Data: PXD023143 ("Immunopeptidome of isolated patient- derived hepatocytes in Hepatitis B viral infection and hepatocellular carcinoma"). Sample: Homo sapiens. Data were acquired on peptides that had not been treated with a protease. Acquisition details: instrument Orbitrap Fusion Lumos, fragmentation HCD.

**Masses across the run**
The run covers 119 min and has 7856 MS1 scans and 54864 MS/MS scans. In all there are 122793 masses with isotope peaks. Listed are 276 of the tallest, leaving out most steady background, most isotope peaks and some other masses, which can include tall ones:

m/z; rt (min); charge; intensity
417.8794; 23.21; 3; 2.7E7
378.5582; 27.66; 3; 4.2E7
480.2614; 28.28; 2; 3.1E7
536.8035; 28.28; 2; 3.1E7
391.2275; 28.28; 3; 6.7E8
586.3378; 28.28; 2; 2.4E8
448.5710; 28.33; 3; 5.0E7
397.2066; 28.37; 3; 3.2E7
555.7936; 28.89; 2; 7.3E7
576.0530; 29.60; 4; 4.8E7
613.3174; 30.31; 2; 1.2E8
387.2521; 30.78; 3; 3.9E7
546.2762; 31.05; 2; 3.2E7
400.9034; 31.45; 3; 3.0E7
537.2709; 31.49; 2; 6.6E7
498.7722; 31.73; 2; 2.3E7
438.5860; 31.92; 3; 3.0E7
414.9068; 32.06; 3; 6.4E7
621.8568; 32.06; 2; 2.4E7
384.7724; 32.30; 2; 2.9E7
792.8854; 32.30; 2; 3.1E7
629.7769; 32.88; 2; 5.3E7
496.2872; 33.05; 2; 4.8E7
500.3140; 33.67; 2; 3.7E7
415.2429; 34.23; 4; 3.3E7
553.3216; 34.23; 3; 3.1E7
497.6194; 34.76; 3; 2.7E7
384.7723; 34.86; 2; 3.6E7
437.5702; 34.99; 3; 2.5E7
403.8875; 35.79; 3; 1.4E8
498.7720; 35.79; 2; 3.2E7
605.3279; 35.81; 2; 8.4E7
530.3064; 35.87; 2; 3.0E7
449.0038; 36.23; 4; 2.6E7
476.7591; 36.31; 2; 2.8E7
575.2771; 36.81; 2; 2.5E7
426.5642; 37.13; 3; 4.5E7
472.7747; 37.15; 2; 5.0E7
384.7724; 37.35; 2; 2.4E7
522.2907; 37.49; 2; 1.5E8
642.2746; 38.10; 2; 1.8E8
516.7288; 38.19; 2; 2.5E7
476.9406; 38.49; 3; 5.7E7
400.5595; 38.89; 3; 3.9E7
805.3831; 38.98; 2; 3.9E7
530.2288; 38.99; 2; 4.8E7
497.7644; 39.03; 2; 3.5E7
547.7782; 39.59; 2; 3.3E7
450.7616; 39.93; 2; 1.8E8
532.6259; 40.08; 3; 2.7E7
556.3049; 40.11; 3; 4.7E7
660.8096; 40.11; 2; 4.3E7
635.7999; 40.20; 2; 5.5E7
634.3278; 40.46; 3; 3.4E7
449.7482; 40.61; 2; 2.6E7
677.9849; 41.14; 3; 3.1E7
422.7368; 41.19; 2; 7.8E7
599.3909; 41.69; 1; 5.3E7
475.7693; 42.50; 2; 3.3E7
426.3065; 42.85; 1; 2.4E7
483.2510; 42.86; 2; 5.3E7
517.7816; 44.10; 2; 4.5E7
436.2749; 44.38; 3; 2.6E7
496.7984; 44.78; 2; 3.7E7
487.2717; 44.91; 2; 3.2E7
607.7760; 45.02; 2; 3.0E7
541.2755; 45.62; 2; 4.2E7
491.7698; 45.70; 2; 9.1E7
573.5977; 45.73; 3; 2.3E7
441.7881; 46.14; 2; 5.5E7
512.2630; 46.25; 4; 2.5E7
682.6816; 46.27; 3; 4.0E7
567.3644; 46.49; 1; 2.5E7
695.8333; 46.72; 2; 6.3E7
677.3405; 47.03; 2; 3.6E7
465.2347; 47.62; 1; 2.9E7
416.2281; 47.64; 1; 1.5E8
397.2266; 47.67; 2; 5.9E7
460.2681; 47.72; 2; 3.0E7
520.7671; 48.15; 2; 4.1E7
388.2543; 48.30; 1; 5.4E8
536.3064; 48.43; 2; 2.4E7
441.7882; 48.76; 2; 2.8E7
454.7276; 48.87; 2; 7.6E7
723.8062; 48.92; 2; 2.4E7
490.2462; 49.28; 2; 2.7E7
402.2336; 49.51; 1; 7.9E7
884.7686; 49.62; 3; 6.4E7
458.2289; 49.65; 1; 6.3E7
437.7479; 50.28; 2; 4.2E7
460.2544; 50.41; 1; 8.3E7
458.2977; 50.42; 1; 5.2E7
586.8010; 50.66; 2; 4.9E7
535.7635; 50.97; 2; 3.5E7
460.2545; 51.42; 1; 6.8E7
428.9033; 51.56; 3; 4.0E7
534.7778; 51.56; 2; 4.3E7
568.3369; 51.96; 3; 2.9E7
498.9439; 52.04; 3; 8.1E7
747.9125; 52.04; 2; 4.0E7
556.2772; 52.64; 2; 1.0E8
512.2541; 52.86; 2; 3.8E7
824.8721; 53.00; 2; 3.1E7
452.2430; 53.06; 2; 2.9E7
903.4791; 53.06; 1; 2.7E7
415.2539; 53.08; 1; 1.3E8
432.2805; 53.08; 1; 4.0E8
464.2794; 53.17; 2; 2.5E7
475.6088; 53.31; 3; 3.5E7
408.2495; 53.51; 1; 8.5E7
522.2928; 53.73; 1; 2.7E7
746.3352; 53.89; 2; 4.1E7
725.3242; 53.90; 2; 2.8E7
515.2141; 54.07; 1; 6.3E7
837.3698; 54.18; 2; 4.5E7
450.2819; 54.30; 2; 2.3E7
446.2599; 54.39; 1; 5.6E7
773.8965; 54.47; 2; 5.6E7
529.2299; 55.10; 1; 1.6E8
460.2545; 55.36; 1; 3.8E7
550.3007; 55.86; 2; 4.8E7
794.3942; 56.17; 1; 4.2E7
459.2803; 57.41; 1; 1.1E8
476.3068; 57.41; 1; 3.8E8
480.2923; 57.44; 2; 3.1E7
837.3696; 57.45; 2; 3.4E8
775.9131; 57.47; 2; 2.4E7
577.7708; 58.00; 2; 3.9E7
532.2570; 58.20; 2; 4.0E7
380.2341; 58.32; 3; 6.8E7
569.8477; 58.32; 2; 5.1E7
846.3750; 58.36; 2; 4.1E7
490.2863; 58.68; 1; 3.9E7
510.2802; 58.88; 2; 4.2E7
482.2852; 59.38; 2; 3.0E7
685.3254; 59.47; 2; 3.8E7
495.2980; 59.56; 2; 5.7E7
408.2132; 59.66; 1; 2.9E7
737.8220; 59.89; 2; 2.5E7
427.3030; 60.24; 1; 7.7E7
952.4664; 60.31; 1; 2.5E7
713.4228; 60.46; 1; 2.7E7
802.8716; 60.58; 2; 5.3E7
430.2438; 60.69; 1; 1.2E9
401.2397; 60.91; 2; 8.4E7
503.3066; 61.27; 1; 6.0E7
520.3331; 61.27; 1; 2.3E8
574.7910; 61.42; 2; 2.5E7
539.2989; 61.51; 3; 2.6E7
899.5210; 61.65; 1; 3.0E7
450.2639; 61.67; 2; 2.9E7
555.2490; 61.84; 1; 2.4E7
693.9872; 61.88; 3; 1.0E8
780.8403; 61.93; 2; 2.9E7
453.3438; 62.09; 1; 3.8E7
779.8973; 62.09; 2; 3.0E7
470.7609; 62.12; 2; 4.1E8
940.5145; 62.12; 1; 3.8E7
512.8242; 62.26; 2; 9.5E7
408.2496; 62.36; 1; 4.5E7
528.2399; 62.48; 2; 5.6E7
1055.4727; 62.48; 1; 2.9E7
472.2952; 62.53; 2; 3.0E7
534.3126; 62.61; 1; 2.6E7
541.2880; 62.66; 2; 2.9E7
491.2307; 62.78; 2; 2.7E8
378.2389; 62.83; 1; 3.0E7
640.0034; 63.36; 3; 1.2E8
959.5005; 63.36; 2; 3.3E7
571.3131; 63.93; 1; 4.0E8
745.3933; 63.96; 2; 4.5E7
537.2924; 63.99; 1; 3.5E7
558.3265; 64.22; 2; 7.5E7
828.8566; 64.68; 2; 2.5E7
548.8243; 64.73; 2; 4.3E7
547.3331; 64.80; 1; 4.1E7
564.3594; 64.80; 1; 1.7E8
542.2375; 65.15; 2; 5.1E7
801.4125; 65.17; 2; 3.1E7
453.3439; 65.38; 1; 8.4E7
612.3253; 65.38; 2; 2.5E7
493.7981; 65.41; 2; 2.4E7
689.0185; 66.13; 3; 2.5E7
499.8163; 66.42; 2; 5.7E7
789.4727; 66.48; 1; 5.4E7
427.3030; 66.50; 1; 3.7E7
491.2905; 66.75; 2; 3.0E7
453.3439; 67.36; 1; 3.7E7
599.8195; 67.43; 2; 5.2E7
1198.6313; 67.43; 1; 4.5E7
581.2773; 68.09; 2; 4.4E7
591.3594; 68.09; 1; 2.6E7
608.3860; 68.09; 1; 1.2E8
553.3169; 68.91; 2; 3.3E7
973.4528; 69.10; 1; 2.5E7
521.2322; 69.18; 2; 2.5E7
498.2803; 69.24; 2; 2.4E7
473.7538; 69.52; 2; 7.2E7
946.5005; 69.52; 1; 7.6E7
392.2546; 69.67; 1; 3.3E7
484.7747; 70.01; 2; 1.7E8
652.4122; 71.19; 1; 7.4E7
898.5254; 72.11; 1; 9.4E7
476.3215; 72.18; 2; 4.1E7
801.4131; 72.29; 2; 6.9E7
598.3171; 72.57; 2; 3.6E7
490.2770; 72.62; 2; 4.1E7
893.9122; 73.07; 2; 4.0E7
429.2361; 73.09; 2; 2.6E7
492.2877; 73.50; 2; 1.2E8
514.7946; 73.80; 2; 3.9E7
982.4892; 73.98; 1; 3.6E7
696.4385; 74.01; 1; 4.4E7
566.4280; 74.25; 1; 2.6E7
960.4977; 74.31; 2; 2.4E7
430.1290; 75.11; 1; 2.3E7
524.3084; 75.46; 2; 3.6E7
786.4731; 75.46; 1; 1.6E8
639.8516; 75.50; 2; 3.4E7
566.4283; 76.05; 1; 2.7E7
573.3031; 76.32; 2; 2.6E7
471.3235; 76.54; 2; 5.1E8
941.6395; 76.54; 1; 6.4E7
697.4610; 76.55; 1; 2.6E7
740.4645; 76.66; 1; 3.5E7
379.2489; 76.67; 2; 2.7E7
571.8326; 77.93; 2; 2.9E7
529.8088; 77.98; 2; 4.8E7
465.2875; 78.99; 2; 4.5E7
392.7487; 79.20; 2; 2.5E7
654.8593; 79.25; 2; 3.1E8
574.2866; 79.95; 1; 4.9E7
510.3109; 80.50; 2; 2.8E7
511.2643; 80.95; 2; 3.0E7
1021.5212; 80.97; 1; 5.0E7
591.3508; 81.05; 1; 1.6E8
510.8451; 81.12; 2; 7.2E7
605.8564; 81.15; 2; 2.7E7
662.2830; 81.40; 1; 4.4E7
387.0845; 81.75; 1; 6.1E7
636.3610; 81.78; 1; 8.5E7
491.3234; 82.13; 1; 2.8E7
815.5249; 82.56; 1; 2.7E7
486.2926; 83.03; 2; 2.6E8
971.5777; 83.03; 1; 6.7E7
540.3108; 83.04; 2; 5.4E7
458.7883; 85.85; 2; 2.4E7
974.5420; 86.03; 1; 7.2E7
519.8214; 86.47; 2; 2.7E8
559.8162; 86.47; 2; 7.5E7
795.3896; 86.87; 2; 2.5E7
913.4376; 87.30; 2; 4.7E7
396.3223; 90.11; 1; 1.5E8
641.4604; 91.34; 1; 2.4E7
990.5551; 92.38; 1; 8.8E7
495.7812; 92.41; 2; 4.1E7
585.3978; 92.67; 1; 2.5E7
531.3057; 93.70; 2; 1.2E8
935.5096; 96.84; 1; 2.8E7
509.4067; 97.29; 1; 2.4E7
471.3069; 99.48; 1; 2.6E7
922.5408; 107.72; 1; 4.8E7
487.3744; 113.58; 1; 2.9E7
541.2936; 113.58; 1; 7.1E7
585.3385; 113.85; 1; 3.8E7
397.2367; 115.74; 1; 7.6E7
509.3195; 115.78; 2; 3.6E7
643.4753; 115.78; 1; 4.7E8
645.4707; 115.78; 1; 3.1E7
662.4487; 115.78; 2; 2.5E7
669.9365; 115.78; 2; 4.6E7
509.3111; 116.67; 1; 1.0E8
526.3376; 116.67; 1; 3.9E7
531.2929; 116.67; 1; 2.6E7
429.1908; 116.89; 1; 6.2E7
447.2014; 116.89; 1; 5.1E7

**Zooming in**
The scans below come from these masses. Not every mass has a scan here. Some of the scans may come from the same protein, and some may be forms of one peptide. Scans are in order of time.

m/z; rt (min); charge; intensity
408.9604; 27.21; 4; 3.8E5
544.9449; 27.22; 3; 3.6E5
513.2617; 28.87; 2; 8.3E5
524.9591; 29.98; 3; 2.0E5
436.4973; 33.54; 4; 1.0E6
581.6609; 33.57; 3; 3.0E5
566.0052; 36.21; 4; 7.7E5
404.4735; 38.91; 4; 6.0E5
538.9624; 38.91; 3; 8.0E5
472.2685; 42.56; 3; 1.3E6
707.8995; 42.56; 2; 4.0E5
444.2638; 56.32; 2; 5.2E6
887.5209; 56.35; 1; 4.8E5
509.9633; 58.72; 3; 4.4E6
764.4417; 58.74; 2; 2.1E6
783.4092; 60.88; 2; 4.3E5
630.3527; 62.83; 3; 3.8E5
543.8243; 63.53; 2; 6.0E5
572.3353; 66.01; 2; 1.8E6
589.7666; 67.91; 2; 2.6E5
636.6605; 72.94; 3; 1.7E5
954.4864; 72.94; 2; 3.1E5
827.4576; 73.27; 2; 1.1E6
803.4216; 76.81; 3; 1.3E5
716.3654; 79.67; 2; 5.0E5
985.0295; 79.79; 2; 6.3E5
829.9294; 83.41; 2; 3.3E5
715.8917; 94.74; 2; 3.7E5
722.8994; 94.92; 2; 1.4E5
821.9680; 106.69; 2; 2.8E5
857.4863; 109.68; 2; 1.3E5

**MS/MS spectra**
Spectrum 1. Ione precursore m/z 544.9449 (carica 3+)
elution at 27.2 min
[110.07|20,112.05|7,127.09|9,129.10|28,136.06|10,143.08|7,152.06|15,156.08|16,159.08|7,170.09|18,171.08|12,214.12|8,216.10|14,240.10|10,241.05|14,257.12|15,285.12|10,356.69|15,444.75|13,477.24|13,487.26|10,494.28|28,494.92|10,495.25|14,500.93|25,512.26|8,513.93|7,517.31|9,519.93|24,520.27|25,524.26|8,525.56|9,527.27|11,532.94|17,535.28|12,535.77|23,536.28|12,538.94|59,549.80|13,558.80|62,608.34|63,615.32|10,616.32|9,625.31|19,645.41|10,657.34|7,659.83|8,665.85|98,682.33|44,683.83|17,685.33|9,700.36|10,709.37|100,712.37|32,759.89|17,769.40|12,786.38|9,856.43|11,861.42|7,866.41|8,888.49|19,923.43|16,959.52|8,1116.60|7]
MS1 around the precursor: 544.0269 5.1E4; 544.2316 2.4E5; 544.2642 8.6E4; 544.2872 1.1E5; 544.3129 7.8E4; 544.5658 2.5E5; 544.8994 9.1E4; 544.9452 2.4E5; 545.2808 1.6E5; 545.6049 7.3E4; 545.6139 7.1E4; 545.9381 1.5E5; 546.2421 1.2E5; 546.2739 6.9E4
Fragment matches: 517.31 -> y4, 645.41 -> y5, 888.49 -> y7, 444.75 -> y7^2+, 494.28 -> y8^2+, 1116.60 -> y9, 558.80 -> y9^2+, 608.34 -> y10^2+, 665.85 -> y11^2+, 709.37 -> y12^2+, 759.89 -> y13^2+, 216.10 -> b3, 549.80 -> y9-18^2+, 657.34 -> y11-17^2+, 700.36 -> y12-18^2+, 285.12 -> b4-18, 538.94 -> parent-18^3+, 159.08 -> internal GT, 214.12 -> internal VN
Proposed peptide: GGTSDVEVNEKKDRV
ID confidence: firm
From: 60 kDa heat shock protein, mitochondrial (HSPD1, P10809)

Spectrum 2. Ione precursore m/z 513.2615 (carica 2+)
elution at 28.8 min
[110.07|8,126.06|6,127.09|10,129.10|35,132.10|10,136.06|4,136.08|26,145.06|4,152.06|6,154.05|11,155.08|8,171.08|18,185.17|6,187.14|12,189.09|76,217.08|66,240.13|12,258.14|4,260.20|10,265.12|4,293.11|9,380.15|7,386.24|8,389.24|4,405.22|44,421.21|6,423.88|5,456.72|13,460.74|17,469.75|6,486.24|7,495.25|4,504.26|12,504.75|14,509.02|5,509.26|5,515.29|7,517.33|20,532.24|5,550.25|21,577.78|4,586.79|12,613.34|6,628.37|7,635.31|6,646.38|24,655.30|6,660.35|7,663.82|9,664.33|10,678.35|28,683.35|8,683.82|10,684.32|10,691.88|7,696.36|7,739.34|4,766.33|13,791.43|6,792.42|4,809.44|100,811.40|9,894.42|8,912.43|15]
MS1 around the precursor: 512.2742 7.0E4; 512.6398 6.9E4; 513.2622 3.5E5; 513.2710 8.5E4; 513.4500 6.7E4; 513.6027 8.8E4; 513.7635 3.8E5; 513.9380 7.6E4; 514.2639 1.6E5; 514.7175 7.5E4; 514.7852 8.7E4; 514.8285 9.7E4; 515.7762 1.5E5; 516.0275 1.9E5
Fragment matches: 132.10 -> y1, 260.20 -> y2, 389.24 -> y3, 517.33 -> y4, 646.38 -> y5, 809.44 -> y6, 405.22 -> y6^2+, 469.75 -> y7^2+, 217.08 -> b2, 380.15 -> b3, 766.33 -> b6, 894.42 -> b7, 628.37 -> y5-18, 791.43 -> y6-18, 792.42 -> y6-17, 460.74 -> y7-18^2+, 189.09 -> a2, 504.26 -> parent-18^2+, 504.75 -> parent-17^2+, 240.13 -> internal EK-18, 258.14 -> internal EK, 265.12 -> internal EY-28, 293.11 -> internal EY, 386.24 -> internal KEK, 421.21 -> internal YEK, 515.29 -> internal EKEK, 550.25 -> internal EYEK, 136.08 -> imm. Y
Proposed peptide: SEYEKEKL
ID confidence: firm
From: 60 kDa heat shock protein, mitochondrial (HSPD1, P10809)

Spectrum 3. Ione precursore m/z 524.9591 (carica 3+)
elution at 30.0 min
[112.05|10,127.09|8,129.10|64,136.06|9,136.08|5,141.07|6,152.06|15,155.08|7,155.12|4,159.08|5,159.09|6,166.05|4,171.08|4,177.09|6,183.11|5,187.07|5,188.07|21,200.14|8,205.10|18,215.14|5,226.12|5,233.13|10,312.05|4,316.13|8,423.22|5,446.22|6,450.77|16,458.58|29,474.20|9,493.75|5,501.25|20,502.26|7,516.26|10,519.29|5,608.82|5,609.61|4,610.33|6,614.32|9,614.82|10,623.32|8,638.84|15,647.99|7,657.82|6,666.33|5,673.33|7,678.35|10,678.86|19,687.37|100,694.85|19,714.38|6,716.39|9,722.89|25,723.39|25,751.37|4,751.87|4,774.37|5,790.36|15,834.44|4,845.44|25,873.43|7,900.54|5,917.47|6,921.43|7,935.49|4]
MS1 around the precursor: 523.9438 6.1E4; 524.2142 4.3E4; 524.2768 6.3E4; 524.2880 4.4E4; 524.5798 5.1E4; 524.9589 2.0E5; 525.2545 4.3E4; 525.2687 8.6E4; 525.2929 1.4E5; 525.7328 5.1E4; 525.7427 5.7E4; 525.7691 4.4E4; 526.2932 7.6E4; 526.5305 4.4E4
Fragment matches: 900.54 -> y7, 450.77 -> y7^2+, 610.33 -> y10^2+, 638.84 -> y11^2+, 687.37 -> y12^2+, 458.58 -> y12^3+, 722.89 -> y13^2+, 200.14 -> b2, 673.33 -> b7, 129.10 -> y1-18, 678.35 -> y12-18^2+, 678.86 -> y12-17^2+, 714.38 -> y13-17^2+, 183.11 -> b2-17, 519.29 -> parent-17^3+, 226.12 -> internal APG, 474.20 -> internal PGFGD, 723.39 -> y13^2+ isotope
Proposed peptide: KAPGFGDNRKNQLK
ID confidence: good
From: 60 kDa heat shock protein, mitochondrial (HSPD1, P10809)

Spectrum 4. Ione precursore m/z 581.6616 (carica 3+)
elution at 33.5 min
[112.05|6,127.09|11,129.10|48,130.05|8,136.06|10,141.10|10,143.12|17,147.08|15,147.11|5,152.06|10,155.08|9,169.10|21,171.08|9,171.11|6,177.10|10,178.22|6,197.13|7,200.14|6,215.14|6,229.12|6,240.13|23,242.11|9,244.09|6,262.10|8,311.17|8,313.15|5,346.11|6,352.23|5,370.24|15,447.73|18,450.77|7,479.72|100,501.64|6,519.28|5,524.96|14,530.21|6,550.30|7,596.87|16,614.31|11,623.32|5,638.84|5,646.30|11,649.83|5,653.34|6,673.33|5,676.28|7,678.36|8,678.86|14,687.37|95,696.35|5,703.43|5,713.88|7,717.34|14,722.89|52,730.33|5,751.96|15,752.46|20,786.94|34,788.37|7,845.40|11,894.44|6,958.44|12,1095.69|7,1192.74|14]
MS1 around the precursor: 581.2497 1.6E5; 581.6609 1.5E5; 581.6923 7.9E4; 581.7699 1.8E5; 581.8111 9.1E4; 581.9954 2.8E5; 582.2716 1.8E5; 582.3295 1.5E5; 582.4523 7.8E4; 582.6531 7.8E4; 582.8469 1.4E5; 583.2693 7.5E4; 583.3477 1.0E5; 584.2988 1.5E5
Compared with scan 3, this peptide measures about 170.11 Da heavier. The peaks in common include that scan's y7^2+, y11^2+, y12^2+ and y13^2+. Moved by the same mass: scan 3's b2 to 370.24 (b4 here).
Fragment matches: 147.11 -> y1, 450.77 -> y7^2+, 638.84 -> y11^2+, 687.37 -> y12^2+, 722.89 -> y13^2+, 786.94 -> y14^2+, 524.96 -> y14^3+, 171.11 -> b2, 370.24 -> b4, 678.36 -> b13^2+, 129.10 -> y1-18, 678.86 -> y12-17^2+, 713.88 -> y13-18^2+, 141.10 -> b3-18^2+, 352.23 -> b4-18, 143.12 -> a2
Proposed peptide: AVKAPGFGDNRKNQLK
ID confidence: good
From: 60 kDa heat shock protein, mitochondrial (HSPD1, P10809)

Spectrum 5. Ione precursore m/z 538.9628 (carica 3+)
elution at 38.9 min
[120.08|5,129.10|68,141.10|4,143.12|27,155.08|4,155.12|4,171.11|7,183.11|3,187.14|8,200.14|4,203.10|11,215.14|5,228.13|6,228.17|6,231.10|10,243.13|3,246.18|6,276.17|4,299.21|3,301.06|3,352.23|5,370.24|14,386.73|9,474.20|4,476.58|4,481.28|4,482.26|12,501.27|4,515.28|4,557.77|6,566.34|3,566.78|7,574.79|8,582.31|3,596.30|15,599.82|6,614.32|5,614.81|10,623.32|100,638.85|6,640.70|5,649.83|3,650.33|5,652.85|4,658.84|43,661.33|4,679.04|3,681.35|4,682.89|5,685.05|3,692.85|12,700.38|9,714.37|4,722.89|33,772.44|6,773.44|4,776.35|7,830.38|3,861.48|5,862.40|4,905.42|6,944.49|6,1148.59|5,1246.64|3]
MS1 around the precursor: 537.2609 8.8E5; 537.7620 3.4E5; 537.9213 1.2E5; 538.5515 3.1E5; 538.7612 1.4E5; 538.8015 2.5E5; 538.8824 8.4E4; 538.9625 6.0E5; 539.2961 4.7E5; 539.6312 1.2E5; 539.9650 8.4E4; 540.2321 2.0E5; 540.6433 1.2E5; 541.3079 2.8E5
Relative to scan 4, this peptide measures about 128.10 Da lighter. The peaks in common include that scan's b2 and b4. Shifted by that mass, divided by the ion's charge: scan 4's y7^2+ to 386.73 (y6^2+ here), y11^2+ to 574.79 (y10^2+ here), y12^2+ to 623.32 (y11^2+ here), y13^2+ to 658.84 (y12^2+ here), y14^2+ to 722.89 (y13^2+ here).
Fragment matches: 772.44 -> y6, 386.73 -> y6^2+, 944.49 -> y8, 1148.59 -> y10, 574.79 -> y10^2+, 623.32 -> y11^2+, 658.84 -> y12^2+, 722.89 -> y13^2+, 482.26 -> y13^3+, 515.28 -> y14^3+, 171.11 -> b2, 299.21 -> b3, 370.24 -> b4, 243.13 -> y2-17, 614.32 -> y11-18^2+, 614.81 -> y11-17^2+, 649.83 -> y12-18^2+, 650.33 -> y12-17^2+, 714.37 -> y13-17^2+, 141.10 -> b3-18^2+, 352.23 -> b4-18, 143.12 -> a2, 155.08 -> internal PG, 200.14 -> internal KA, 228.17 -> internal VK, 474.20 -> internal PGFGD, 120.08 -> imm. F
Proposed peptide: AVKAPGFGDNRKNQL
ID confidence: good
From: 60 kDa heat shock protein, mitochondrial (HSPD1, P10809)

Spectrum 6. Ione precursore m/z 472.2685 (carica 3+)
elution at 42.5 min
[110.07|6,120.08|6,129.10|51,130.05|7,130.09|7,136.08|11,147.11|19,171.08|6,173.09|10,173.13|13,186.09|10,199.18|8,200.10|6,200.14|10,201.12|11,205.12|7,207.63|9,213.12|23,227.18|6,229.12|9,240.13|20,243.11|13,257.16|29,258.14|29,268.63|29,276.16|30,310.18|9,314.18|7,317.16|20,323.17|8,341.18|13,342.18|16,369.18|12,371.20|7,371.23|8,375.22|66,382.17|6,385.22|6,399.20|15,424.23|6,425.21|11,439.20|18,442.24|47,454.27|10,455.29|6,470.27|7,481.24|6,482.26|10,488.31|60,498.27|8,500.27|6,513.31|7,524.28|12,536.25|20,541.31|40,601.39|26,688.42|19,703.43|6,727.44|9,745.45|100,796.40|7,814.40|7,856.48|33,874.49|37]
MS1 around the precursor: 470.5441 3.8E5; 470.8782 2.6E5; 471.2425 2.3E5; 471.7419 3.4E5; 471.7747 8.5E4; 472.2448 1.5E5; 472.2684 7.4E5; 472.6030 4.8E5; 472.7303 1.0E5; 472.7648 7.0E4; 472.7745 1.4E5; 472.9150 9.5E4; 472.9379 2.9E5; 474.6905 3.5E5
Fragment matches: 147.11 -> y1, 276.16 -> y2, 375.22 -> y3, 488.31 -> y4, 601.39 -> y5, 688.42 -> y6, 745.45 -> y7, 874.49 -> y8, 200.14 -> b2, 314.18 -> b3, 385.22 -> b4, 442.24 -> b5, 541.31 -> b6, 814.40 -> b9, 129.10 -> y1-18, 130.09 -> y1-17, 258.14 -> y2-18, 727.44 -> y7-18, 856.48 -> y8-18, 424.23 -> b5-18, 425.21 -> b5-17, 524.28 -> b6-17, 796.40 -> b9-18, 513.31 -> a6, 173.13 -> internal SL-28, 186.09 -> internal NA, 199.18 -> internal LI-28, 201.12 -> internal SL, 227.18 -> internal LI, 229.12 -> internal VE, 243.11 -> internal NAG, 342.18 -> internal NAGV, 371.20 -> internal KNAG, 371.23 -> internal GSLI, 455.29 -> internal LIVE
Proposed peptide: AKNAGVEGSLIVEK
ID confidence: firm
From: 60 kDa heat shock protein, mitochondrial (HSPD1, P10809)

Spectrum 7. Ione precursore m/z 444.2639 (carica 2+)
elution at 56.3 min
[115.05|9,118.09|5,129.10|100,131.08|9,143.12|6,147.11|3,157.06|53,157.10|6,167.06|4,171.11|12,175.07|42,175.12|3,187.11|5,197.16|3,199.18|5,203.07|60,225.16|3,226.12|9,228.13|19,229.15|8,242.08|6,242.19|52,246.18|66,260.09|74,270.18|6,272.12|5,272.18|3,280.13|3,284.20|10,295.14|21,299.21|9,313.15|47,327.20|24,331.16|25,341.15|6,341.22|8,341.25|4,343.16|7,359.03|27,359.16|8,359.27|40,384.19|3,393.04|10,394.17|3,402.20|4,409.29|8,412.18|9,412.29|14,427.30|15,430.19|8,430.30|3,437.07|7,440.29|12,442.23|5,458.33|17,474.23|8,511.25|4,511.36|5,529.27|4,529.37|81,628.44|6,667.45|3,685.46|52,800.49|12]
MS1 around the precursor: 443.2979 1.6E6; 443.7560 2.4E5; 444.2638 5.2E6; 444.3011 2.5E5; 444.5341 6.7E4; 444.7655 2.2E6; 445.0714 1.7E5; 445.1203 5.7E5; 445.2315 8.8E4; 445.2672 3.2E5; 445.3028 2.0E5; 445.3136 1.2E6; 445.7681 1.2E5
Fragment matches: 118.09 -> y1, 246.18 -> y2, 359.27 -> y3, 458.33 -> y4, 529.37 -> y5, 628.44 -> y6, 685.46 -> y7, 800.49 -> y8, 203.07 -> b2, 260.09 -> b3, 359.16 -> b4, 430.19 -> b5, 229.15 -> y2-17, 341.25 -> y3-18, 242.08 -> b3-18, 341.15 -> b4-18, 412.18 -> b5-18, 511.25 -> b6-18, 175.07 -> a2, 331.16 -> a4, 402.20 -> a5, 129.10 -> internal GV-28, 143.12 -> internal VA-28, 157.10 -> internal GV, 171.11 -> internal VA, 228.13 -> internal GVA, 242.19 -> internal LK, 270.18 -> internal VAV, 272.12 -> internal DGV, 284.20 -> internal AVL, 327.20 -> internal GVAV, 343.16 -> internal DGVA, 412.29 -> internal AVLK
Proposed peptide: SDGVAVLKV
ID confidence: firm
From: 60 kDa heat shock protein, mitochondrial (HSPD1, P10809)

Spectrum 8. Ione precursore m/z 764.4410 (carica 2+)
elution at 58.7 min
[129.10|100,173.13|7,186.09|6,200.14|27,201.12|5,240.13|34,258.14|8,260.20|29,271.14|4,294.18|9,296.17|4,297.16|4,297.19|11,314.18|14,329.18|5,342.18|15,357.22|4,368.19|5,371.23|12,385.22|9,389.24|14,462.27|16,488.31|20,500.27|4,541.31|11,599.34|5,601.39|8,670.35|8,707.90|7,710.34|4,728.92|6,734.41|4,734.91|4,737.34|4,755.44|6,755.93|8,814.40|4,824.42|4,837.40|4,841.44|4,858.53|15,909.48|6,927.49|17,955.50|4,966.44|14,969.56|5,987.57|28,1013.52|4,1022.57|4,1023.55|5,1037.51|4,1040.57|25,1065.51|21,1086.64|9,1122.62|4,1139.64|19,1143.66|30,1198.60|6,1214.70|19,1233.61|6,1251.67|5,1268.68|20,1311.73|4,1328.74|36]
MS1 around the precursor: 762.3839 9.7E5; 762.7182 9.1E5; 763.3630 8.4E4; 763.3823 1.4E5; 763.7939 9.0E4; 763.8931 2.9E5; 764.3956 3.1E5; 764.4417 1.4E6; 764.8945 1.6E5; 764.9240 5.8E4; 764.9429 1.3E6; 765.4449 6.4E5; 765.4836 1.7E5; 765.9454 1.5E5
Compared with scan 6, the neutral mass is about 113.08 Da heavier. The peaks in common include that scan's b2, b3, b4, b6 and b9. Shifted by that mass: scan 6's y1 to 260.20 (y2 here), y2 to 389.24 (y3 here), y3 to 488.31 (y4 here), y4 to 601.39 (y5 here), y7 to 858.53 (y8 here).
Fragment matches: 260.20 -> y2, 389.24 -> y3, 488.31 -> y4, 601.39 -> y5, 858.53 -> y8, 987.57 -> y9, 1086.64 -> y10, 1143.66 -> y11, 1214.70 -> y12, 1328.74 -> y13, 728.92 -> y14^2+, 200.14 -> b2, 314.18 -> b3, 385.22 -> b4, 541.31 -> b6, 670.35 -> b7, 814.40 -> b9, 927.49 -> b10, 1040.57 -> b11, 1139.64 -> b12, 1268.68 -> b13, 371.23 -> y3-18, 969.56 -> y9-18, 599.34 -> y12-17^2+, 1311.73 -> y13-17, 296.17 -> b3-18, 297.16 -> b3-17, 368.19 -> b4-17, 710.34 -> b8-17, 909.48 -> b10-18, 1022.57 -> b11-18, 1023.55 -> b11-17, 1122.62 -> b12-17, 1251.67 -> b13-17, 755.44 -> parent-18^2+, 755.93 -> parent-17^2+, 186.09 -> internal NA, 240.13 -> internal EK-18, 258.14 -> internal EK, 342.18 -> internal NAGV, 357.22 -> internal VEK
Proposed peptide: AKNAGVEGSLIVEKI
ID confidence: firm
From: 60 kDa heat shock protein, mitochondrial (HSPD1, P10809)
Probably co-isolated: SLQWGHQEVPAKF (2+), giving 201.12 -> b2, 294.18 -> y2, 329.18 -> b3, 462.27 -> y4, 837.40 -> b7, 955.50 -> y8, 966.44 -> b8, 1065.51 -> b9, 1198.60 -> y10, 1233.61 -> b11

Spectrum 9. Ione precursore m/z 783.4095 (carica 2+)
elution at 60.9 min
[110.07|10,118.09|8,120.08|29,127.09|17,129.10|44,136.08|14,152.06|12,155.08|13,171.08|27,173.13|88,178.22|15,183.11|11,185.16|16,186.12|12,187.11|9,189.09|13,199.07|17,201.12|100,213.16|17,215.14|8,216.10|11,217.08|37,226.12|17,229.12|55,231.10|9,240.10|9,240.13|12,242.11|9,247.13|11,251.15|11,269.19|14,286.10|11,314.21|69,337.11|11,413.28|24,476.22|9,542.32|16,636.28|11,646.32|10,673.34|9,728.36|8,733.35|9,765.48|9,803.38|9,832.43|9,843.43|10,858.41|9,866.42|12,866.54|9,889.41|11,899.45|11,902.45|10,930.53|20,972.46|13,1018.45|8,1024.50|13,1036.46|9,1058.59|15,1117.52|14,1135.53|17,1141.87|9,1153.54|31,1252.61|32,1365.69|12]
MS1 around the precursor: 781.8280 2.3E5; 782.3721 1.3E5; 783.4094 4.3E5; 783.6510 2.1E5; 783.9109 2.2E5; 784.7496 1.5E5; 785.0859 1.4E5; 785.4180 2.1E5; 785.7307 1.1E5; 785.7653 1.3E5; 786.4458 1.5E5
Fragment matches: 118.09 -> y1, 247.13 -> y2, 636.28 -> y6, 1024.50 -> y9, 1153.54 -> y10, 1252.61 -> y11, 1365.69 -> y12, 201.12 -> b2, 314.21 -> b3, 413.28 -> b4, 542.32 -> b5, 930.53 -> b8, 1058.59 -> b9, 229.12 -> y2-18, 1135.53 -> y10-18, 183.11 -> b2-18, 765.48 -> b7-18, 173.13 -> a2, 185.16 -> internal IV-28, 189.09 -> internal SE-28, 199.07 -> internal SE-18, 213.16 -> internal IV, 216.10 -> internal QS, 217.08 -> internal SE, 476.22 -> internal IM[+15.9949]QS
Proposed peptide: SLIVEKIM[+15.9949]QSSSEV
ID confidence: firm
From: 60 kDa heat shock protein, mitochondrial (HSPD1, P10809)

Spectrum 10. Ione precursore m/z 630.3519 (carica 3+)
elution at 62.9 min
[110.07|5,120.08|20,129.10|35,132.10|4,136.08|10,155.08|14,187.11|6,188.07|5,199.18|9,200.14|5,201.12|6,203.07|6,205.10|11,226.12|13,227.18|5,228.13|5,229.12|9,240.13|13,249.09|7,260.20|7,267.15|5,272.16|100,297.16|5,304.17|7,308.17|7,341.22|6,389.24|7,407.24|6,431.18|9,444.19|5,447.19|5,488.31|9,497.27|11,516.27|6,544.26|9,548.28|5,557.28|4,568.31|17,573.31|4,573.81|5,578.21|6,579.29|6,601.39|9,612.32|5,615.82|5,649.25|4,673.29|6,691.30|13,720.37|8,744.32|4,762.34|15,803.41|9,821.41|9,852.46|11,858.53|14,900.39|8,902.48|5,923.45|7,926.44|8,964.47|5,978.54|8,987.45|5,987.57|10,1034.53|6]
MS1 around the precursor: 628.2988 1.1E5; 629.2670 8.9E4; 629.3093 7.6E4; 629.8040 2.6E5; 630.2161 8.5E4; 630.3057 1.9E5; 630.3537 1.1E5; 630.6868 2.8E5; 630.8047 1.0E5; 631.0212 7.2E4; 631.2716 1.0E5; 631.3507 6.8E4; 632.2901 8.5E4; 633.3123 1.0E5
Relative to scan 8, the neutral mass is about 361.17 Da heavier. Recurring here: that scan's y2, y3, y4, y5, y8 and y9. Shifted by that mass: scan 8's b6 to 902.48 (b9 here).
Fragment matches: 132.10 -> y1, 260.20 -> y2, 389.24 -> y3, 488.31 -> y4, 601.39 -> y5, 858.53 -> y8, 987.57 -> y9, 249.09 -> b2, 803.41 -> b8, 902.48 -> b9, 516.27 -> b10^2+, 579.29 -> b12-18^2+
Proposed peptide: M[+15.9949]TIAKNAGVEGSLIVEKI
ID confidence: firm
From: 60 kDa heat shock protein, mitochondrial (HSPD1, P10809)
Probably co-isolated: SDIDLM[+15.9949]APQPGV (2+), giving 203.07 -> b2, 272.16 -> y3, 431.18 -> b4, 497.27 -> y5, 544.26 -> b5, 568.31 -> y6, 691.30 -> b6, 762.34 -> b7, 987.45 -> b9

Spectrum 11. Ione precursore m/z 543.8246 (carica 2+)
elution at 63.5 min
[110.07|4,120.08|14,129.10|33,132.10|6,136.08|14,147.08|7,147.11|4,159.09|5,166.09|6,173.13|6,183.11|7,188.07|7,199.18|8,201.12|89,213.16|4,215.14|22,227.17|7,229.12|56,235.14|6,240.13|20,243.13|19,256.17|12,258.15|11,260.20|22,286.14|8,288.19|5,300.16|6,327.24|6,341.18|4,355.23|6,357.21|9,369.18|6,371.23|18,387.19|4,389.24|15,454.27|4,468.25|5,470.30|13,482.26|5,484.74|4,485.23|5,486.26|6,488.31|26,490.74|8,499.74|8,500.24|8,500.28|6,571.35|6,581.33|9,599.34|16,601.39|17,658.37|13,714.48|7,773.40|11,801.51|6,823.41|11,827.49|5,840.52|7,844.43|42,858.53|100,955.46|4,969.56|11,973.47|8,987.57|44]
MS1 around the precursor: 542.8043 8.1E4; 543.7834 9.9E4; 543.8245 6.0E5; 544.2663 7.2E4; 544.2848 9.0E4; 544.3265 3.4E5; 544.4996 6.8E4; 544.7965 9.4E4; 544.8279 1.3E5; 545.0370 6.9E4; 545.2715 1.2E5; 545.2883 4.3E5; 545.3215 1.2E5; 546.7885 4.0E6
Compared with scan 8, this peptide measures about 441.23 Da lighter. Shared peaks include that scan's y2, y3, y4, y5, y8 and y9. Shifted by that mass: scan 8's b7 to 229.12 (b2 here), b10 to 486.26 (b5 here), b11 to 599.34 (b6 here).
Fragment matches: 132.10 -> y1, 260.20 -> y2, 389.24 -> y3, 488.31 -> y4, 601.39 -> y5, 714.48 -> y6, 801.51 -> y7, 858.53 -> y8, 987.57 -> y9, 229.12 -> b2, 286.14 -> b3, 486.26 -> b5, 599.34 -> b6, 371.23 -> y3-18, 470.30 -> y4-18, 840.52 -> y8-18, 969.56 -> y9-18, 468.25 -> b5-18, 581.33 -> b6-18, 201.12 -> a2, 258.15 -> a3, 571.35 -> a6, 199.18 -> internal LI-28, 213.16 -> internal IV, 227.17 -> internal LI, 357.21 -> internal VEK, 387.19 -> internal EGSL
Proposed peptide: VEGSLIVEKI
ID confidence: firm
From: 60 kDa heat shock protein, mitochondrial (HSPD1, P10809)

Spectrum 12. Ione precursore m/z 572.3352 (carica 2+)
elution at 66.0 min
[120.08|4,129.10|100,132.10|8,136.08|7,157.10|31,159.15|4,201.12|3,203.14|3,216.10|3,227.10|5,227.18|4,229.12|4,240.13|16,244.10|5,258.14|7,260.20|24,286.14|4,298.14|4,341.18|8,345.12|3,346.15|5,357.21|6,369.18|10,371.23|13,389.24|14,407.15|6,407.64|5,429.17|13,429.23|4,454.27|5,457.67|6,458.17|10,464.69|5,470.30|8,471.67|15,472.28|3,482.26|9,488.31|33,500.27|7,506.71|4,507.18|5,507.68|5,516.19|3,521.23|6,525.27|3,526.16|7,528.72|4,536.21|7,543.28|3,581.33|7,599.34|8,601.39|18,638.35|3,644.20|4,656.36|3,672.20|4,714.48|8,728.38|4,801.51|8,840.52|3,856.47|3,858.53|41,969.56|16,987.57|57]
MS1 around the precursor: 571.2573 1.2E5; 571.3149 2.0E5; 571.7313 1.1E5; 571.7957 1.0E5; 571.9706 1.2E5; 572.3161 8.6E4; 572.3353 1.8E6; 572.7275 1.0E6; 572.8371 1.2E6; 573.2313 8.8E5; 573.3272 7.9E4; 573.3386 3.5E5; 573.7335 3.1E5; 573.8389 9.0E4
Compared with scan 11, this peptide measures about 57.02 Da heavier. Recurring here: that scan's y2, y3, y4, y5, y6, y7, y8 and y9. Shifted by that mass: scan 11's b2 to 286.14 (b3 here), b5 to 543.28 (b6 here), b6 to 656.36 (b7 here).
Fragment matches: 132.10 -> y1, 260.20 -> y2, 389.24 -> y3, 488.31 -> y4, 601.39 -> y5, 714.48 -> y6, 801.51 -> y7, 858.53 -> y8, 987.57 -> y9, 157.10 -> b2, 286.14 -> b3, 543.28 -> b6, 656.36 -> b7, 371.23 -> y3-18, 470.30 -> y4-18, 840.52 -> y8-18, 969.56 -> y9-18, 525.27 -> b6-18, 638.35 -> b7-18, 129.10 -> a2, 258.14 -> a3, 201.12 -> internal SL, 227.18 -> internal LI, 229.12 -> internal VE, 357.21 -> internal VEK
Proposed peptide: GVEGSLIVEKI
ID confidence: firm
From: 60 kDa heat shock protein, mitochondrial (HSPD1, P10809)

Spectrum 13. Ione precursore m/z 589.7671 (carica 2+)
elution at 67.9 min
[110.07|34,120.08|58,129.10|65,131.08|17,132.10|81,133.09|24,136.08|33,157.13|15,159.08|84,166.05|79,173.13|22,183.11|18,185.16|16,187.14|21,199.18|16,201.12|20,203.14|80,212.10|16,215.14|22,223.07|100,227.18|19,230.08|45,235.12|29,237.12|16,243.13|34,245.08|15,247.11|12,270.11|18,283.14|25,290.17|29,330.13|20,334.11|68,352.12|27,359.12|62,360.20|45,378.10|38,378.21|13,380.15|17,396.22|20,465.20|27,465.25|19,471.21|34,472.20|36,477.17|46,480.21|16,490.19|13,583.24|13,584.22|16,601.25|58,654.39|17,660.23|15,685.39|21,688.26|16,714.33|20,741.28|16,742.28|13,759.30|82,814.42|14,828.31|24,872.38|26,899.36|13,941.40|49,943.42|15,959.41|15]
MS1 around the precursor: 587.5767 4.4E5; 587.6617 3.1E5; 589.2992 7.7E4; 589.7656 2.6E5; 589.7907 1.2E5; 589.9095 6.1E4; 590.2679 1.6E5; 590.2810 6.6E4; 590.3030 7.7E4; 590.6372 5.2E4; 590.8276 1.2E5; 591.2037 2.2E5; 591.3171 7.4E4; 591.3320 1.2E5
Fragment matches: 166.05 -> y1, 223.07 -> y2, 352.12 -> y3, 465.20 -> y4, 230.08 -> b2, 359.12 -> b3, 472.20 -> b4, 601.25 -> b5, 714.33 -> b6, 159.08 -> y2-64, 334.11 -> y3-18, 583.24 -> b5-18, 584.22 -> b5-17
Proposed peptide: NDELEIIEGM[+15.9949]
ID confidence: firm
From: 60 kDa heat shock protein, mitochondrial (HSPD1, P10809)

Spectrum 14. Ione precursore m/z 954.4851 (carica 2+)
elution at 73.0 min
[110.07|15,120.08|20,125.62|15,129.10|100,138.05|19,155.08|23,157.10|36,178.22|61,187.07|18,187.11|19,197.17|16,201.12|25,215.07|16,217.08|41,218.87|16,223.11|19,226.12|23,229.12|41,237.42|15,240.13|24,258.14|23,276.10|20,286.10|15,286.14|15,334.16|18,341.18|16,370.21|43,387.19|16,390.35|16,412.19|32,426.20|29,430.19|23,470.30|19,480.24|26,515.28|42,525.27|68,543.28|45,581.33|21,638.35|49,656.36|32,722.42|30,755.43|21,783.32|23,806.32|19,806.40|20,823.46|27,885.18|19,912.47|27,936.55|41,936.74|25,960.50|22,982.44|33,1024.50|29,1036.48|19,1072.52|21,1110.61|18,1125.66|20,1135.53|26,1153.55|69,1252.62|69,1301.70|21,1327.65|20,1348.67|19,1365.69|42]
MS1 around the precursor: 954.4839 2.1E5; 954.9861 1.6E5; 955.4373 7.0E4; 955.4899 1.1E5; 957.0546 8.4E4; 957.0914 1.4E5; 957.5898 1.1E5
Compared with scan 9, this peptide measures about 342.15 Da heavier. Shared peaks include scan 9's y9, y10, y11 and y12. Moved by the same mass: scan 9's b2 to 543.28 (b6 here), b3 to 656.36 (b7 here), b4 to 755.43 (b8 here).
Fragment matches: 334.16 -> y3, 783.32 -> y7, 1024.50 -> y9, 1153.55 -> y10, 1252.62 -> y11, 1365.69 -> y12, 157.10 -> b2, 286.14 -> b3, 430.19 -> b5, 543.28 -> b6, 656.36 -> b7, 755.43 -> b8, 1125.66 -> b11, 229.12 -> y2-18, 960.50 -> y9-64, 1135.53 -> y10-18, 1301.70 -> y12-64, 1348.67 -> y12-17, 412.19 -> b5-18, 525.27 -> b6-18, 638.35 -> b7-18, 129.10 -> a2, 258.14 -> a3, 515.28 -> a6, 187.07 -> internal EG, 201.12 -> internal SL, 217.08 -> internal SE, 276.10 -> internal M[+15.9949]Q, 387.19 -> internal EGSL, 470.30 -> internal IVEK
Proposed peptide: GVEGSLIVEKIM[+15.9949]QSSSEV
ID confidence: firm
From: 60 kDa heat shock protein, mitochondrial (HSPD1, P10809)

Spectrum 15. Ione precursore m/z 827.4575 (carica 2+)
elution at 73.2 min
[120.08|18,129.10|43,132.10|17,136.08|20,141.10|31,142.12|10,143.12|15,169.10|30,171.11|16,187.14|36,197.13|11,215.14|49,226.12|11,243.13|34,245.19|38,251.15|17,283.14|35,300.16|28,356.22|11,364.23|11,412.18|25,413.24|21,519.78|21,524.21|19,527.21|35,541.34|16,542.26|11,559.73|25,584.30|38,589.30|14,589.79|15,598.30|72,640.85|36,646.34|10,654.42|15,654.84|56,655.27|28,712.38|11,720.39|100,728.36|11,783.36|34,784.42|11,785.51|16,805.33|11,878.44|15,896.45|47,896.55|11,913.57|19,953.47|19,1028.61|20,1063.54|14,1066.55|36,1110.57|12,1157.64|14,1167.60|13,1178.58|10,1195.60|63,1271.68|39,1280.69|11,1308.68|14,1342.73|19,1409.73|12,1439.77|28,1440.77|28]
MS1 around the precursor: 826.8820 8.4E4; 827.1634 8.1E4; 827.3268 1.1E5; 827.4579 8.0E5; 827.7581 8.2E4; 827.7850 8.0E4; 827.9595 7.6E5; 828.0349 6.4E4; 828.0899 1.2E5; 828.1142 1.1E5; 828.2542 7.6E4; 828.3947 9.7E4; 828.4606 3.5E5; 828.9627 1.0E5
Fragment matches: 132.10 -> y1, 245.19 -> y2, 785.51 -> y7, 913.57 -> y8, 1028.61 -> y9, 1157.64 -> y10, 1271.68 -> y11, 1342.73 -> y12, 1439.77 -> y13, 720.39 -> y13^2+, 215.14 -> b2, 1110.57 -> b10, 1167.60 -> b11, 584.30 -> b11^2+, 1280.69 -> b12, 640.85 -> b12^2+, 1409.73 -> b13, 356.22 -> y3-18, 896.55 -> y8-17, 197.13 -> b2-18, 187.14 -> a2, 283.14 -> internal PAN, 300.16 -> internal GIE, 412.18 -> internal PANE, 413.24 -> internal IGIE, 527.21 -> internal PANED, 655.27 -> internal PANEDQ, 1440.77 -> y13 isotope
Proposed peptide: LTPANEDQKIGIEII
ID confidence: firm
From: 60 kDa heat shock protein, mitochondrial (HSPD1, P10809)

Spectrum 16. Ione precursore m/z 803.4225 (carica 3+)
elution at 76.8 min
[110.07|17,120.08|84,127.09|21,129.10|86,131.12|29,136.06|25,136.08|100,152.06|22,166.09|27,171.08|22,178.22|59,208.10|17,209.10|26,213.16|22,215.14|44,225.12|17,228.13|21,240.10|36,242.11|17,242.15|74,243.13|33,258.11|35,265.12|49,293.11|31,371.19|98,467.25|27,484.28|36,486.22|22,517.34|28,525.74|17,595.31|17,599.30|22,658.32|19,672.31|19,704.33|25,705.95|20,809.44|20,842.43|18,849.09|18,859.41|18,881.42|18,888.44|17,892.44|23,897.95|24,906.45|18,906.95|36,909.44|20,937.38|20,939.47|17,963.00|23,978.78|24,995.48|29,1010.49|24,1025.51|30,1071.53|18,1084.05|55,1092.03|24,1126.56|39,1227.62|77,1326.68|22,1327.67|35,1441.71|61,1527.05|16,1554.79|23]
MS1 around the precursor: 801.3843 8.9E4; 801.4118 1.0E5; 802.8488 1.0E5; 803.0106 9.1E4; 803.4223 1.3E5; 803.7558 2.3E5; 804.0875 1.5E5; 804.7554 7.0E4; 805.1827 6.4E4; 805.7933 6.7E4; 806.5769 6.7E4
Fragment matches: 517.34 -> y4, 809.44 -> y6, 1025.51 -> y8, 1126.56 -> y9, 1227.62 -> y10, 1326.68 -> y11, 1441.71 -> y12, 1554.79 -> y13, 906.45 -> y15^2+, 963.00 -> y16^2+, 1084.05 -> y18^2+, 242.15 -> b2, 371.19 -> b3, 484.28 -> b4, 225.12 -> b2-17, 467.25 -> b4-17, 486.22 -> internal EQLD, 136.08 -> imm. Y, 906.95 -> y15^2+ isotope
Proposed peptide: IQEIIEQLDVTTSEYEKEKL
ID confidence: firm
From: 60 kDa heat shock protein, mitochondrial (HSPD1, P10809)

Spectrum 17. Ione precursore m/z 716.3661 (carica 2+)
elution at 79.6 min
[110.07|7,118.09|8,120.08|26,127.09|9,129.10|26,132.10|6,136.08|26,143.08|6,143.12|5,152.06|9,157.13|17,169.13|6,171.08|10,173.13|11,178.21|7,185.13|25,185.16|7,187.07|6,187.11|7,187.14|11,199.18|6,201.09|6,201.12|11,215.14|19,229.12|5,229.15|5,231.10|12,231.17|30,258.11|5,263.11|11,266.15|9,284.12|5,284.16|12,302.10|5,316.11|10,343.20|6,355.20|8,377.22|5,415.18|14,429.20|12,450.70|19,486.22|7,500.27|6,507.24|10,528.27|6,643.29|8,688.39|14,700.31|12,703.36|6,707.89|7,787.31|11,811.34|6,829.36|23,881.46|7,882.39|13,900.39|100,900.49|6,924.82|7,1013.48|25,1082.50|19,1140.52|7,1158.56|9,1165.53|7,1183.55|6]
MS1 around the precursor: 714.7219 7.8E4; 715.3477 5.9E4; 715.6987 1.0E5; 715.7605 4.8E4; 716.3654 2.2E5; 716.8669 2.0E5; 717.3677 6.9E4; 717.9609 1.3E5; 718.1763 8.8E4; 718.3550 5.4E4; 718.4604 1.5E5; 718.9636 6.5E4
Fragment matches: 118.09 -> y1, 231.17 -> y2, 185.13 -> b2, 429.20 -> b4, 528.27 -> b5, 643.29 -> b6, 700.31 -> b7, 829.36 -> b8, 900.39 -> b9, 1013.48 -> b10, 811.34 -> b8-18, 882.39 -> b9-18, 1082.50 -> b11-18, 1183.55 -> b12-18, 157.13 -> a2, 500.27 -> a5, 173.13 -> internal LS-28, 187.07 -> internal GE, 187.14 -> internal TL-28, 201.09 -> internal AE, 201.12 -> internal LS, 215.14 -> internal TL, 258.11 -> internal GEA, 302.10 -> internal DGE, 316.11 -> internal AED, 415.18 -> internal AEDV
Proposed peptide: IAEDVDGEALSTLV
ID confidence: firm
From: 60 kDa heat shock protein, mitochondrial (HSPD1, P10809)

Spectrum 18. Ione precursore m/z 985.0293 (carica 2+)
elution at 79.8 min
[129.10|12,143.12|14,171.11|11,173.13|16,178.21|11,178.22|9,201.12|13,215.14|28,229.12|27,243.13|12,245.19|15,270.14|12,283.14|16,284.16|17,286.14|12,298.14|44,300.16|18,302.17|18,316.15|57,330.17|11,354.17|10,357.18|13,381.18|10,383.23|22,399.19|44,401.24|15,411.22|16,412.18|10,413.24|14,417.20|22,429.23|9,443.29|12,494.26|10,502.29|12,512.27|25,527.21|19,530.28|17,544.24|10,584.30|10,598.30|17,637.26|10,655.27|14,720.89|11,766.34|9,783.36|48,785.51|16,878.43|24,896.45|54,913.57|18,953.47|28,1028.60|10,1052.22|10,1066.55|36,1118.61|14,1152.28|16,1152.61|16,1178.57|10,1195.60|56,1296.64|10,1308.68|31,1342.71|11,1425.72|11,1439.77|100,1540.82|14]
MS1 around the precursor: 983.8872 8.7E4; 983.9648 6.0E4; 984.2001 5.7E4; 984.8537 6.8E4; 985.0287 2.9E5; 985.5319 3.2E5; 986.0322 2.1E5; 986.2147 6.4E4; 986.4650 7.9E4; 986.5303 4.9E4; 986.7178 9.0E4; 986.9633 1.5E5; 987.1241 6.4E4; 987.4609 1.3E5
Compared with scan 15, this peptide measures about 315.14 Da heavier. Recurring here: scan 15's y2, y7, y8, y9, y12 and y13. Shifted by that mass: that scan's b2 to 530.28 (b5 here), b10 to 1425.72 (b13 here).
Fragment matches: 245.19 -> y2, 785.51 -> y7, 913.57 -> y8, 1028.60 -> y9, 1342.71 -> y12, 1439.77 -> y13, 1540.82 -> y14, 229.12 -> b2, 316.15 -> b3, 429.23 -> b4, 530.28 -> b5, 1425.72 -> b13, 298.14 -> b3-18, 411.22 -> b4-18, 512.27 -> b5-18, 201.12 -> a2, 401.24 -> a4, 502.29 -> a5, 270.14 -> internal TPA, 283.14 -> internal PAN, 284.16 -> internal SLT-18, 300.16 -> internal GIE, 302.17 -> internal SLT, 383.23 -> internal LTPA, 412.18 -> internal PANE, 413.24 -> internal IGIE, 417.20 -> internal DSLT, 527.21 -> internal PANED, 655.27 -> internal PANEDQ
Proposed peptide: LDSLTPANEDQKIGIEII
ID confidence: firm
From: 60 kDa heat shock protein, mitochondrial (HSPD1, P10809)

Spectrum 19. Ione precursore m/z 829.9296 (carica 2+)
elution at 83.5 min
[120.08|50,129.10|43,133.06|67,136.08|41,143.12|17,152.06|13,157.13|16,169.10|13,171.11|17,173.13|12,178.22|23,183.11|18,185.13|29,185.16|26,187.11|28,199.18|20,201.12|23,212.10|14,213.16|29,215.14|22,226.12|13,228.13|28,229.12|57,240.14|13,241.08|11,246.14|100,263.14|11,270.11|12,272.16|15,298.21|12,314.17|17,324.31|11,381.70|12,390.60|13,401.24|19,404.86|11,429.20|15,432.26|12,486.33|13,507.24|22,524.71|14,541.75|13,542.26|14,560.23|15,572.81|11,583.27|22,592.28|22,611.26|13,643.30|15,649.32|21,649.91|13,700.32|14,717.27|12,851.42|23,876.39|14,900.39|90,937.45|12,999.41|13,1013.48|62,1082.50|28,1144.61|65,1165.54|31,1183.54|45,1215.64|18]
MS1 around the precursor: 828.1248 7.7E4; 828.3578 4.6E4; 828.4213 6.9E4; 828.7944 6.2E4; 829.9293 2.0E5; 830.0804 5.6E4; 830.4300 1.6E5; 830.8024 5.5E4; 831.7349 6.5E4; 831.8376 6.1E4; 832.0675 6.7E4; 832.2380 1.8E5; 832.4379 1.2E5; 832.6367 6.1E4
Relative to scan 17, this peptide measures about 227.13 Da heavier. Shared peaks include scan 17's b2, b4, b6, b7, b9 and b10.
Fragment matches: 133.06 -> y1, 246.14 -> y2, 185.13 -> b2, 314.17 -> b3, 429.20 -> b4, 643.30 -> b6, 700.32 -> b7, 900.39 -> b9, 1013.48 -> b10, 228.13 -> y2-18, 229.12 -> y2-17, 1082.50 -> b11-18, 1183.54 -> b12-18, 157.13 -> a2, 272.16 -> internal ALS, 401.24 -> internal STLV
Proposed peptide: IAEDVDGEALSTLVLN
ID confidence: firm
From: 60 kDa heat shock protein, mitochondrial (HSPD1, P10809)

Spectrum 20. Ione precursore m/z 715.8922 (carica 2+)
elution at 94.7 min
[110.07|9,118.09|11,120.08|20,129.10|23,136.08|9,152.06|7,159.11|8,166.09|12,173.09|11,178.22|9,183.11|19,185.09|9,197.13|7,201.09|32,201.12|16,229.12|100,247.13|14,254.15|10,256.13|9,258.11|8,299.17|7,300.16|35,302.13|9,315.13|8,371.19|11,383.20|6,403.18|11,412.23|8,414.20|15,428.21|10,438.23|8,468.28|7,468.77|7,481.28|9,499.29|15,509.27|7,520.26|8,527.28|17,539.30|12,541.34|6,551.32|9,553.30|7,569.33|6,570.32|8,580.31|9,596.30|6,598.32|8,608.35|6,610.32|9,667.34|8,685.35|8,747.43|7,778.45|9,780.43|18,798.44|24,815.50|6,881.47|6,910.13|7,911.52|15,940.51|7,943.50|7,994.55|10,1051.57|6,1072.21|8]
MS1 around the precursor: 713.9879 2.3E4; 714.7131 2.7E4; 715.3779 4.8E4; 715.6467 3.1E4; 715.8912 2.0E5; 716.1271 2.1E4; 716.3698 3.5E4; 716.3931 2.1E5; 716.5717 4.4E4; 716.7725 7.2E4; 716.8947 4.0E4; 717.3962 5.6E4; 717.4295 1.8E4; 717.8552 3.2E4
Fragment matches: 118.09 -> y1, 247.13 -> y2, 520.26 -> y5, 229.12 -> b2, 300.16 -> b3, 371.19 -> b4, 428.21 -> b5, 527.28 -> b6, 598.32 -> b7, 685.35 -> b8, 798.44 -> b9, 911.52 -> b10, 509.27 -> b6-18, 580.31 -> b7-18, 667.34 -> b8-18, 780.43 -> b9-18, 994.55 -> b11-18, 201.12 -> a2, 499.29 -> a6, 570.32 -> a7, 173.09 -> internal TA, 201.09 -> internal AE, 258.11 -> internal DAA, 299.17 -> internal AAGV, 302.13 -> internal TAE, 315.13 -> internal DAAG, 403.18 -> internal TTAE
Proposed peptide: LDAAGVASLLTTAEV
ID confidence: firm
From: 60 kDa heat shock protein, mitochondrial (HSPD1, P10809)

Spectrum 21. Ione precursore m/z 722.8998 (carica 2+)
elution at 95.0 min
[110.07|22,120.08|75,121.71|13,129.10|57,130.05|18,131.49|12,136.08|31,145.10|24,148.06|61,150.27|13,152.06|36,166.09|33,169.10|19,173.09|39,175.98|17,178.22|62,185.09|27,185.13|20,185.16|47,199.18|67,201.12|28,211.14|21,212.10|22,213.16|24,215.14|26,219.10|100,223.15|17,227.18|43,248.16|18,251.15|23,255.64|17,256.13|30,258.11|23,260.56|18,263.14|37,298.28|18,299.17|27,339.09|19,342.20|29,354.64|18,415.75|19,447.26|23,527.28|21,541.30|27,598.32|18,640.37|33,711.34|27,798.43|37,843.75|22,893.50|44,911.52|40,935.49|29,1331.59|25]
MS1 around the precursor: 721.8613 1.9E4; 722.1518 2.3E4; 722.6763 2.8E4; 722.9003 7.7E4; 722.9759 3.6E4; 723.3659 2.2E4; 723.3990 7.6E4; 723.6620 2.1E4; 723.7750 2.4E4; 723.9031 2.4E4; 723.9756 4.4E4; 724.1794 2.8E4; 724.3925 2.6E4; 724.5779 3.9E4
Fragment matches: 148.06 -> y1, 219.10 -> y2, 227.18 -> b2, 342.20 -> b3, 541.30 -> b6, 640.37 -> b7, 798.43 -> b9, 911.52 -> b10, 130.05 -> y1-18, 893.50 -> b10-18, 199.18 -> a2, 258.11 -> internal DAA, 299.17 -> internal AAGV
Proposed peptide: LLDAAGVASLLTTAE
ID confidence: firm
From: 60 kDa heat shock protein, mitochondrial (HSPD1, P10809)

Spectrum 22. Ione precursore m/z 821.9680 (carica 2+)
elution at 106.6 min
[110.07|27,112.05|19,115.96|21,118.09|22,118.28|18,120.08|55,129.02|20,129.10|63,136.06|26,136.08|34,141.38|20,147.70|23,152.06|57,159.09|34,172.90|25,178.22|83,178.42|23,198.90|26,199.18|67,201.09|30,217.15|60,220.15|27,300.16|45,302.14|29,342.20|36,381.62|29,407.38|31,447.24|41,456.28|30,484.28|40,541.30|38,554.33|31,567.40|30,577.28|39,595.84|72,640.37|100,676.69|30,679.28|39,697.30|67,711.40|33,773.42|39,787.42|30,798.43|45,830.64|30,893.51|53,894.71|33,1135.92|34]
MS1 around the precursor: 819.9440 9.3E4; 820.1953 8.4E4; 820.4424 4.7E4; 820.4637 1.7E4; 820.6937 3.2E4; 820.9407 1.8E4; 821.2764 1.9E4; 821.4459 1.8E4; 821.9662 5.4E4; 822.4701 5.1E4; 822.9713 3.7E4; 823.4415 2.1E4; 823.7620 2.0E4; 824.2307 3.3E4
Against scan 21, the neutral mass is about 198.14 Da heavier. Shared peaks include that scan's b3, b6, b7 and b9.
Fragment matches: 118.09 -> y1, 217.15 -> y2, 342.20 -> b3, 484.28 -> b5, 541.30 -> b6, 640.37 -> b7, 711.40 -> b8, 798.43 -> b9, 893.51 -> b10-18, 199.18 -> a2, 456.28 -> a5, 300.16 -> internal LDA, 302.14 -> internal TAE
Proposed peptide: LLDAAGVASLLTTAEVV
ID confidence: firm
From: 60 kDa heat shock protein, mitochondrial (HSPD1, P10809)

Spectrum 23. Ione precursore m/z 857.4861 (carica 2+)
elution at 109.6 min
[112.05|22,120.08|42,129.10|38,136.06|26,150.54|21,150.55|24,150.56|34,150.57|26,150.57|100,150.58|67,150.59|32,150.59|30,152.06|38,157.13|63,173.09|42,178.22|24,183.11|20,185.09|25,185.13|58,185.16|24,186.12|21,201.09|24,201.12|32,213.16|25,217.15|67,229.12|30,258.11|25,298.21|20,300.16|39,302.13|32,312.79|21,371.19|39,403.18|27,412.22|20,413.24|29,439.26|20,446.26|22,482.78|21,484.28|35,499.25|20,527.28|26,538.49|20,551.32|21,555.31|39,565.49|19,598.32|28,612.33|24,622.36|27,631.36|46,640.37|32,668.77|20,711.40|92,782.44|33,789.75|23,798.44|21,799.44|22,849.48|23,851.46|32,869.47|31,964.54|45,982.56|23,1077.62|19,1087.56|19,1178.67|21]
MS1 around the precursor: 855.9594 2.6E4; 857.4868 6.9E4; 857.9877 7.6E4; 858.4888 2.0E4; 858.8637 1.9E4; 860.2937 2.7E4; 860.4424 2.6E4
Compared with scan 22, the neutral mass is about 71.04 Da heavier. The peaks in common include that scan's y2. Moved by the same mass: scan 22's b3 to 413.24 (b4 here), b5 to 555.31 (b6 here), b6 to 612.33 (b7 here), b7 to 711.40 (b8 here), b8 to 782.44 (b9 here).
Fragment matches: 217.15 -> y2, 185.13 -> b2, 298.21 -> b3, 413.24 -> b4, 484.28 -> b5, 555.31 -> b6, 612.33 -> b7, 711.40 -> b8, 782.44 -> b9, 869.47 -> b10, 982.56 -> b11, 851.46 -> b10-18, 964.54 -> b11-18, 1178.67 -> b13-18, 157.13 -> a2, 258.11 -> internal DAA, 300.16 -> internal LDA, 302.13 -> internal TAE, 371.19 -> internal LDAA, 403.18 -> internal TTAE
Proposed peptide: ALLDAAGVASLLTTAEVV
ID confidence: firm
From: 60 kDa heat shock protein, mitochondrial (HSPD1, P10809)

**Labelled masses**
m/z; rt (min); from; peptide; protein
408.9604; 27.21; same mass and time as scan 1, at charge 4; GGTSDVEVNEKKDRV; HSPD1
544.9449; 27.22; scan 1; GGTSDVEVNEKKDRV; HSPD1
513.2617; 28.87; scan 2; SEYEKEKL; HSPD1
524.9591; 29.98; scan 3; KAPGFGDNRKNQLK; HSPD1
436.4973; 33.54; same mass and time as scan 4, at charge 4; AVKAPGFGDNRKNQLK; HSPD1
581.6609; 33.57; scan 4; AVKAPGFGDNRKNQLK; HSPD1
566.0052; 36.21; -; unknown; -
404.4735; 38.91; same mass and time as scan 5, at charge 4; AVKAPGFGDNRKNQL; HSPD1
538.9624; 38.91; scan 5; AVKAPGFGDNRKNQL; HSPD1
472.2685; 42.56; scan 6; AKNAGVEGSLIVEK; HSPD1
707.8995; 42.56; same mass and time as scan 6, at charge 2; AKNAGVEGSLIVEK; HSPD1
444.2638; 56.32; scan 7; SDGVAVLKV; HSPD1
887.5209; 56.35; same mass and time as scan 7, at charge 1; SDGVAVLKV; HSPD1
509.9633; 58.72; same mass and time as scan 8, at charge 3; AKNAGVEGSLIVEKI; HSPD1
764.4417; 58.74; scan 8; AKNAGVEGSLIVEKI; HSPD1
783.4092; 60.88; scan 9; SLIVEKIM[+15.9949]QSSSEV; HSPD1
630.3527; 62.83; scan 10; M[+15.9949]TIAKNAGVEGSLIVEKI; HSPD1
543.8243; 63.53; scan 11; VEGSLIVEKI; HSPD1
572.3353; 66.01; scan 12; GVEGSLIVEKI; HSPD1
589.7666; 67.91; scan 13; NDELEIIEGM[+15.9949]; HSPD1
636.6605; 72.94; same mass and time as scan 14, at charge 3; GVEGSLIVEKIM[+15.9949]QSSSEV; HSPD1
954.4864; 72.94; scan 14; GVEGSLIVEKIM[+15.9949]QSSSEV; HSPD1
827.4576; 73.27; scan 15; LTPANEDQKIGIEII; HSPD1
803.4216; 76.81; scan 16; IQEIIEQLDVTTSEYEKEKL; HSPD1
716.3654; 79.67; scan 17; IAEDVDGEALSTLV; HSPD1
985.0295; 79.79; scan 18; LDSLTPANEDQKIGIEII; HSPD1
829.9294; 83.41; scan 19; IAEDVDGEALSTLVLN; HSPD1
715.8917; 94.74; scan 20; LDAAGVASLLTTAEV; HSPD1
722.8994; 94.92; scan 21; LLDAAGVASLLTTAE; HSPD1
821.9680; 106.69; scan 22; LLDAAGVASLLTTAEVV; HSPD1
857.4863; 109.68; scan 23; ALLDAAGVASLLTTAEVV; HSPD1

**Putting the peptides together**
- Scans 1, 2, 3, 4, 5, 6, 7, 8, 9, 10, 11, 12, 13, 14, 15, 16, 17, 18, 19, 20, 21, 22 and 23: 23 peptides of 60 kDa heat shock protein, mitochondrial (HSPD1, P10809). These scans cover residues 208-217, 274-289, 299-314, 371-390, 398-421, 451-468, 477-501 and 528-545 of its 573 residues.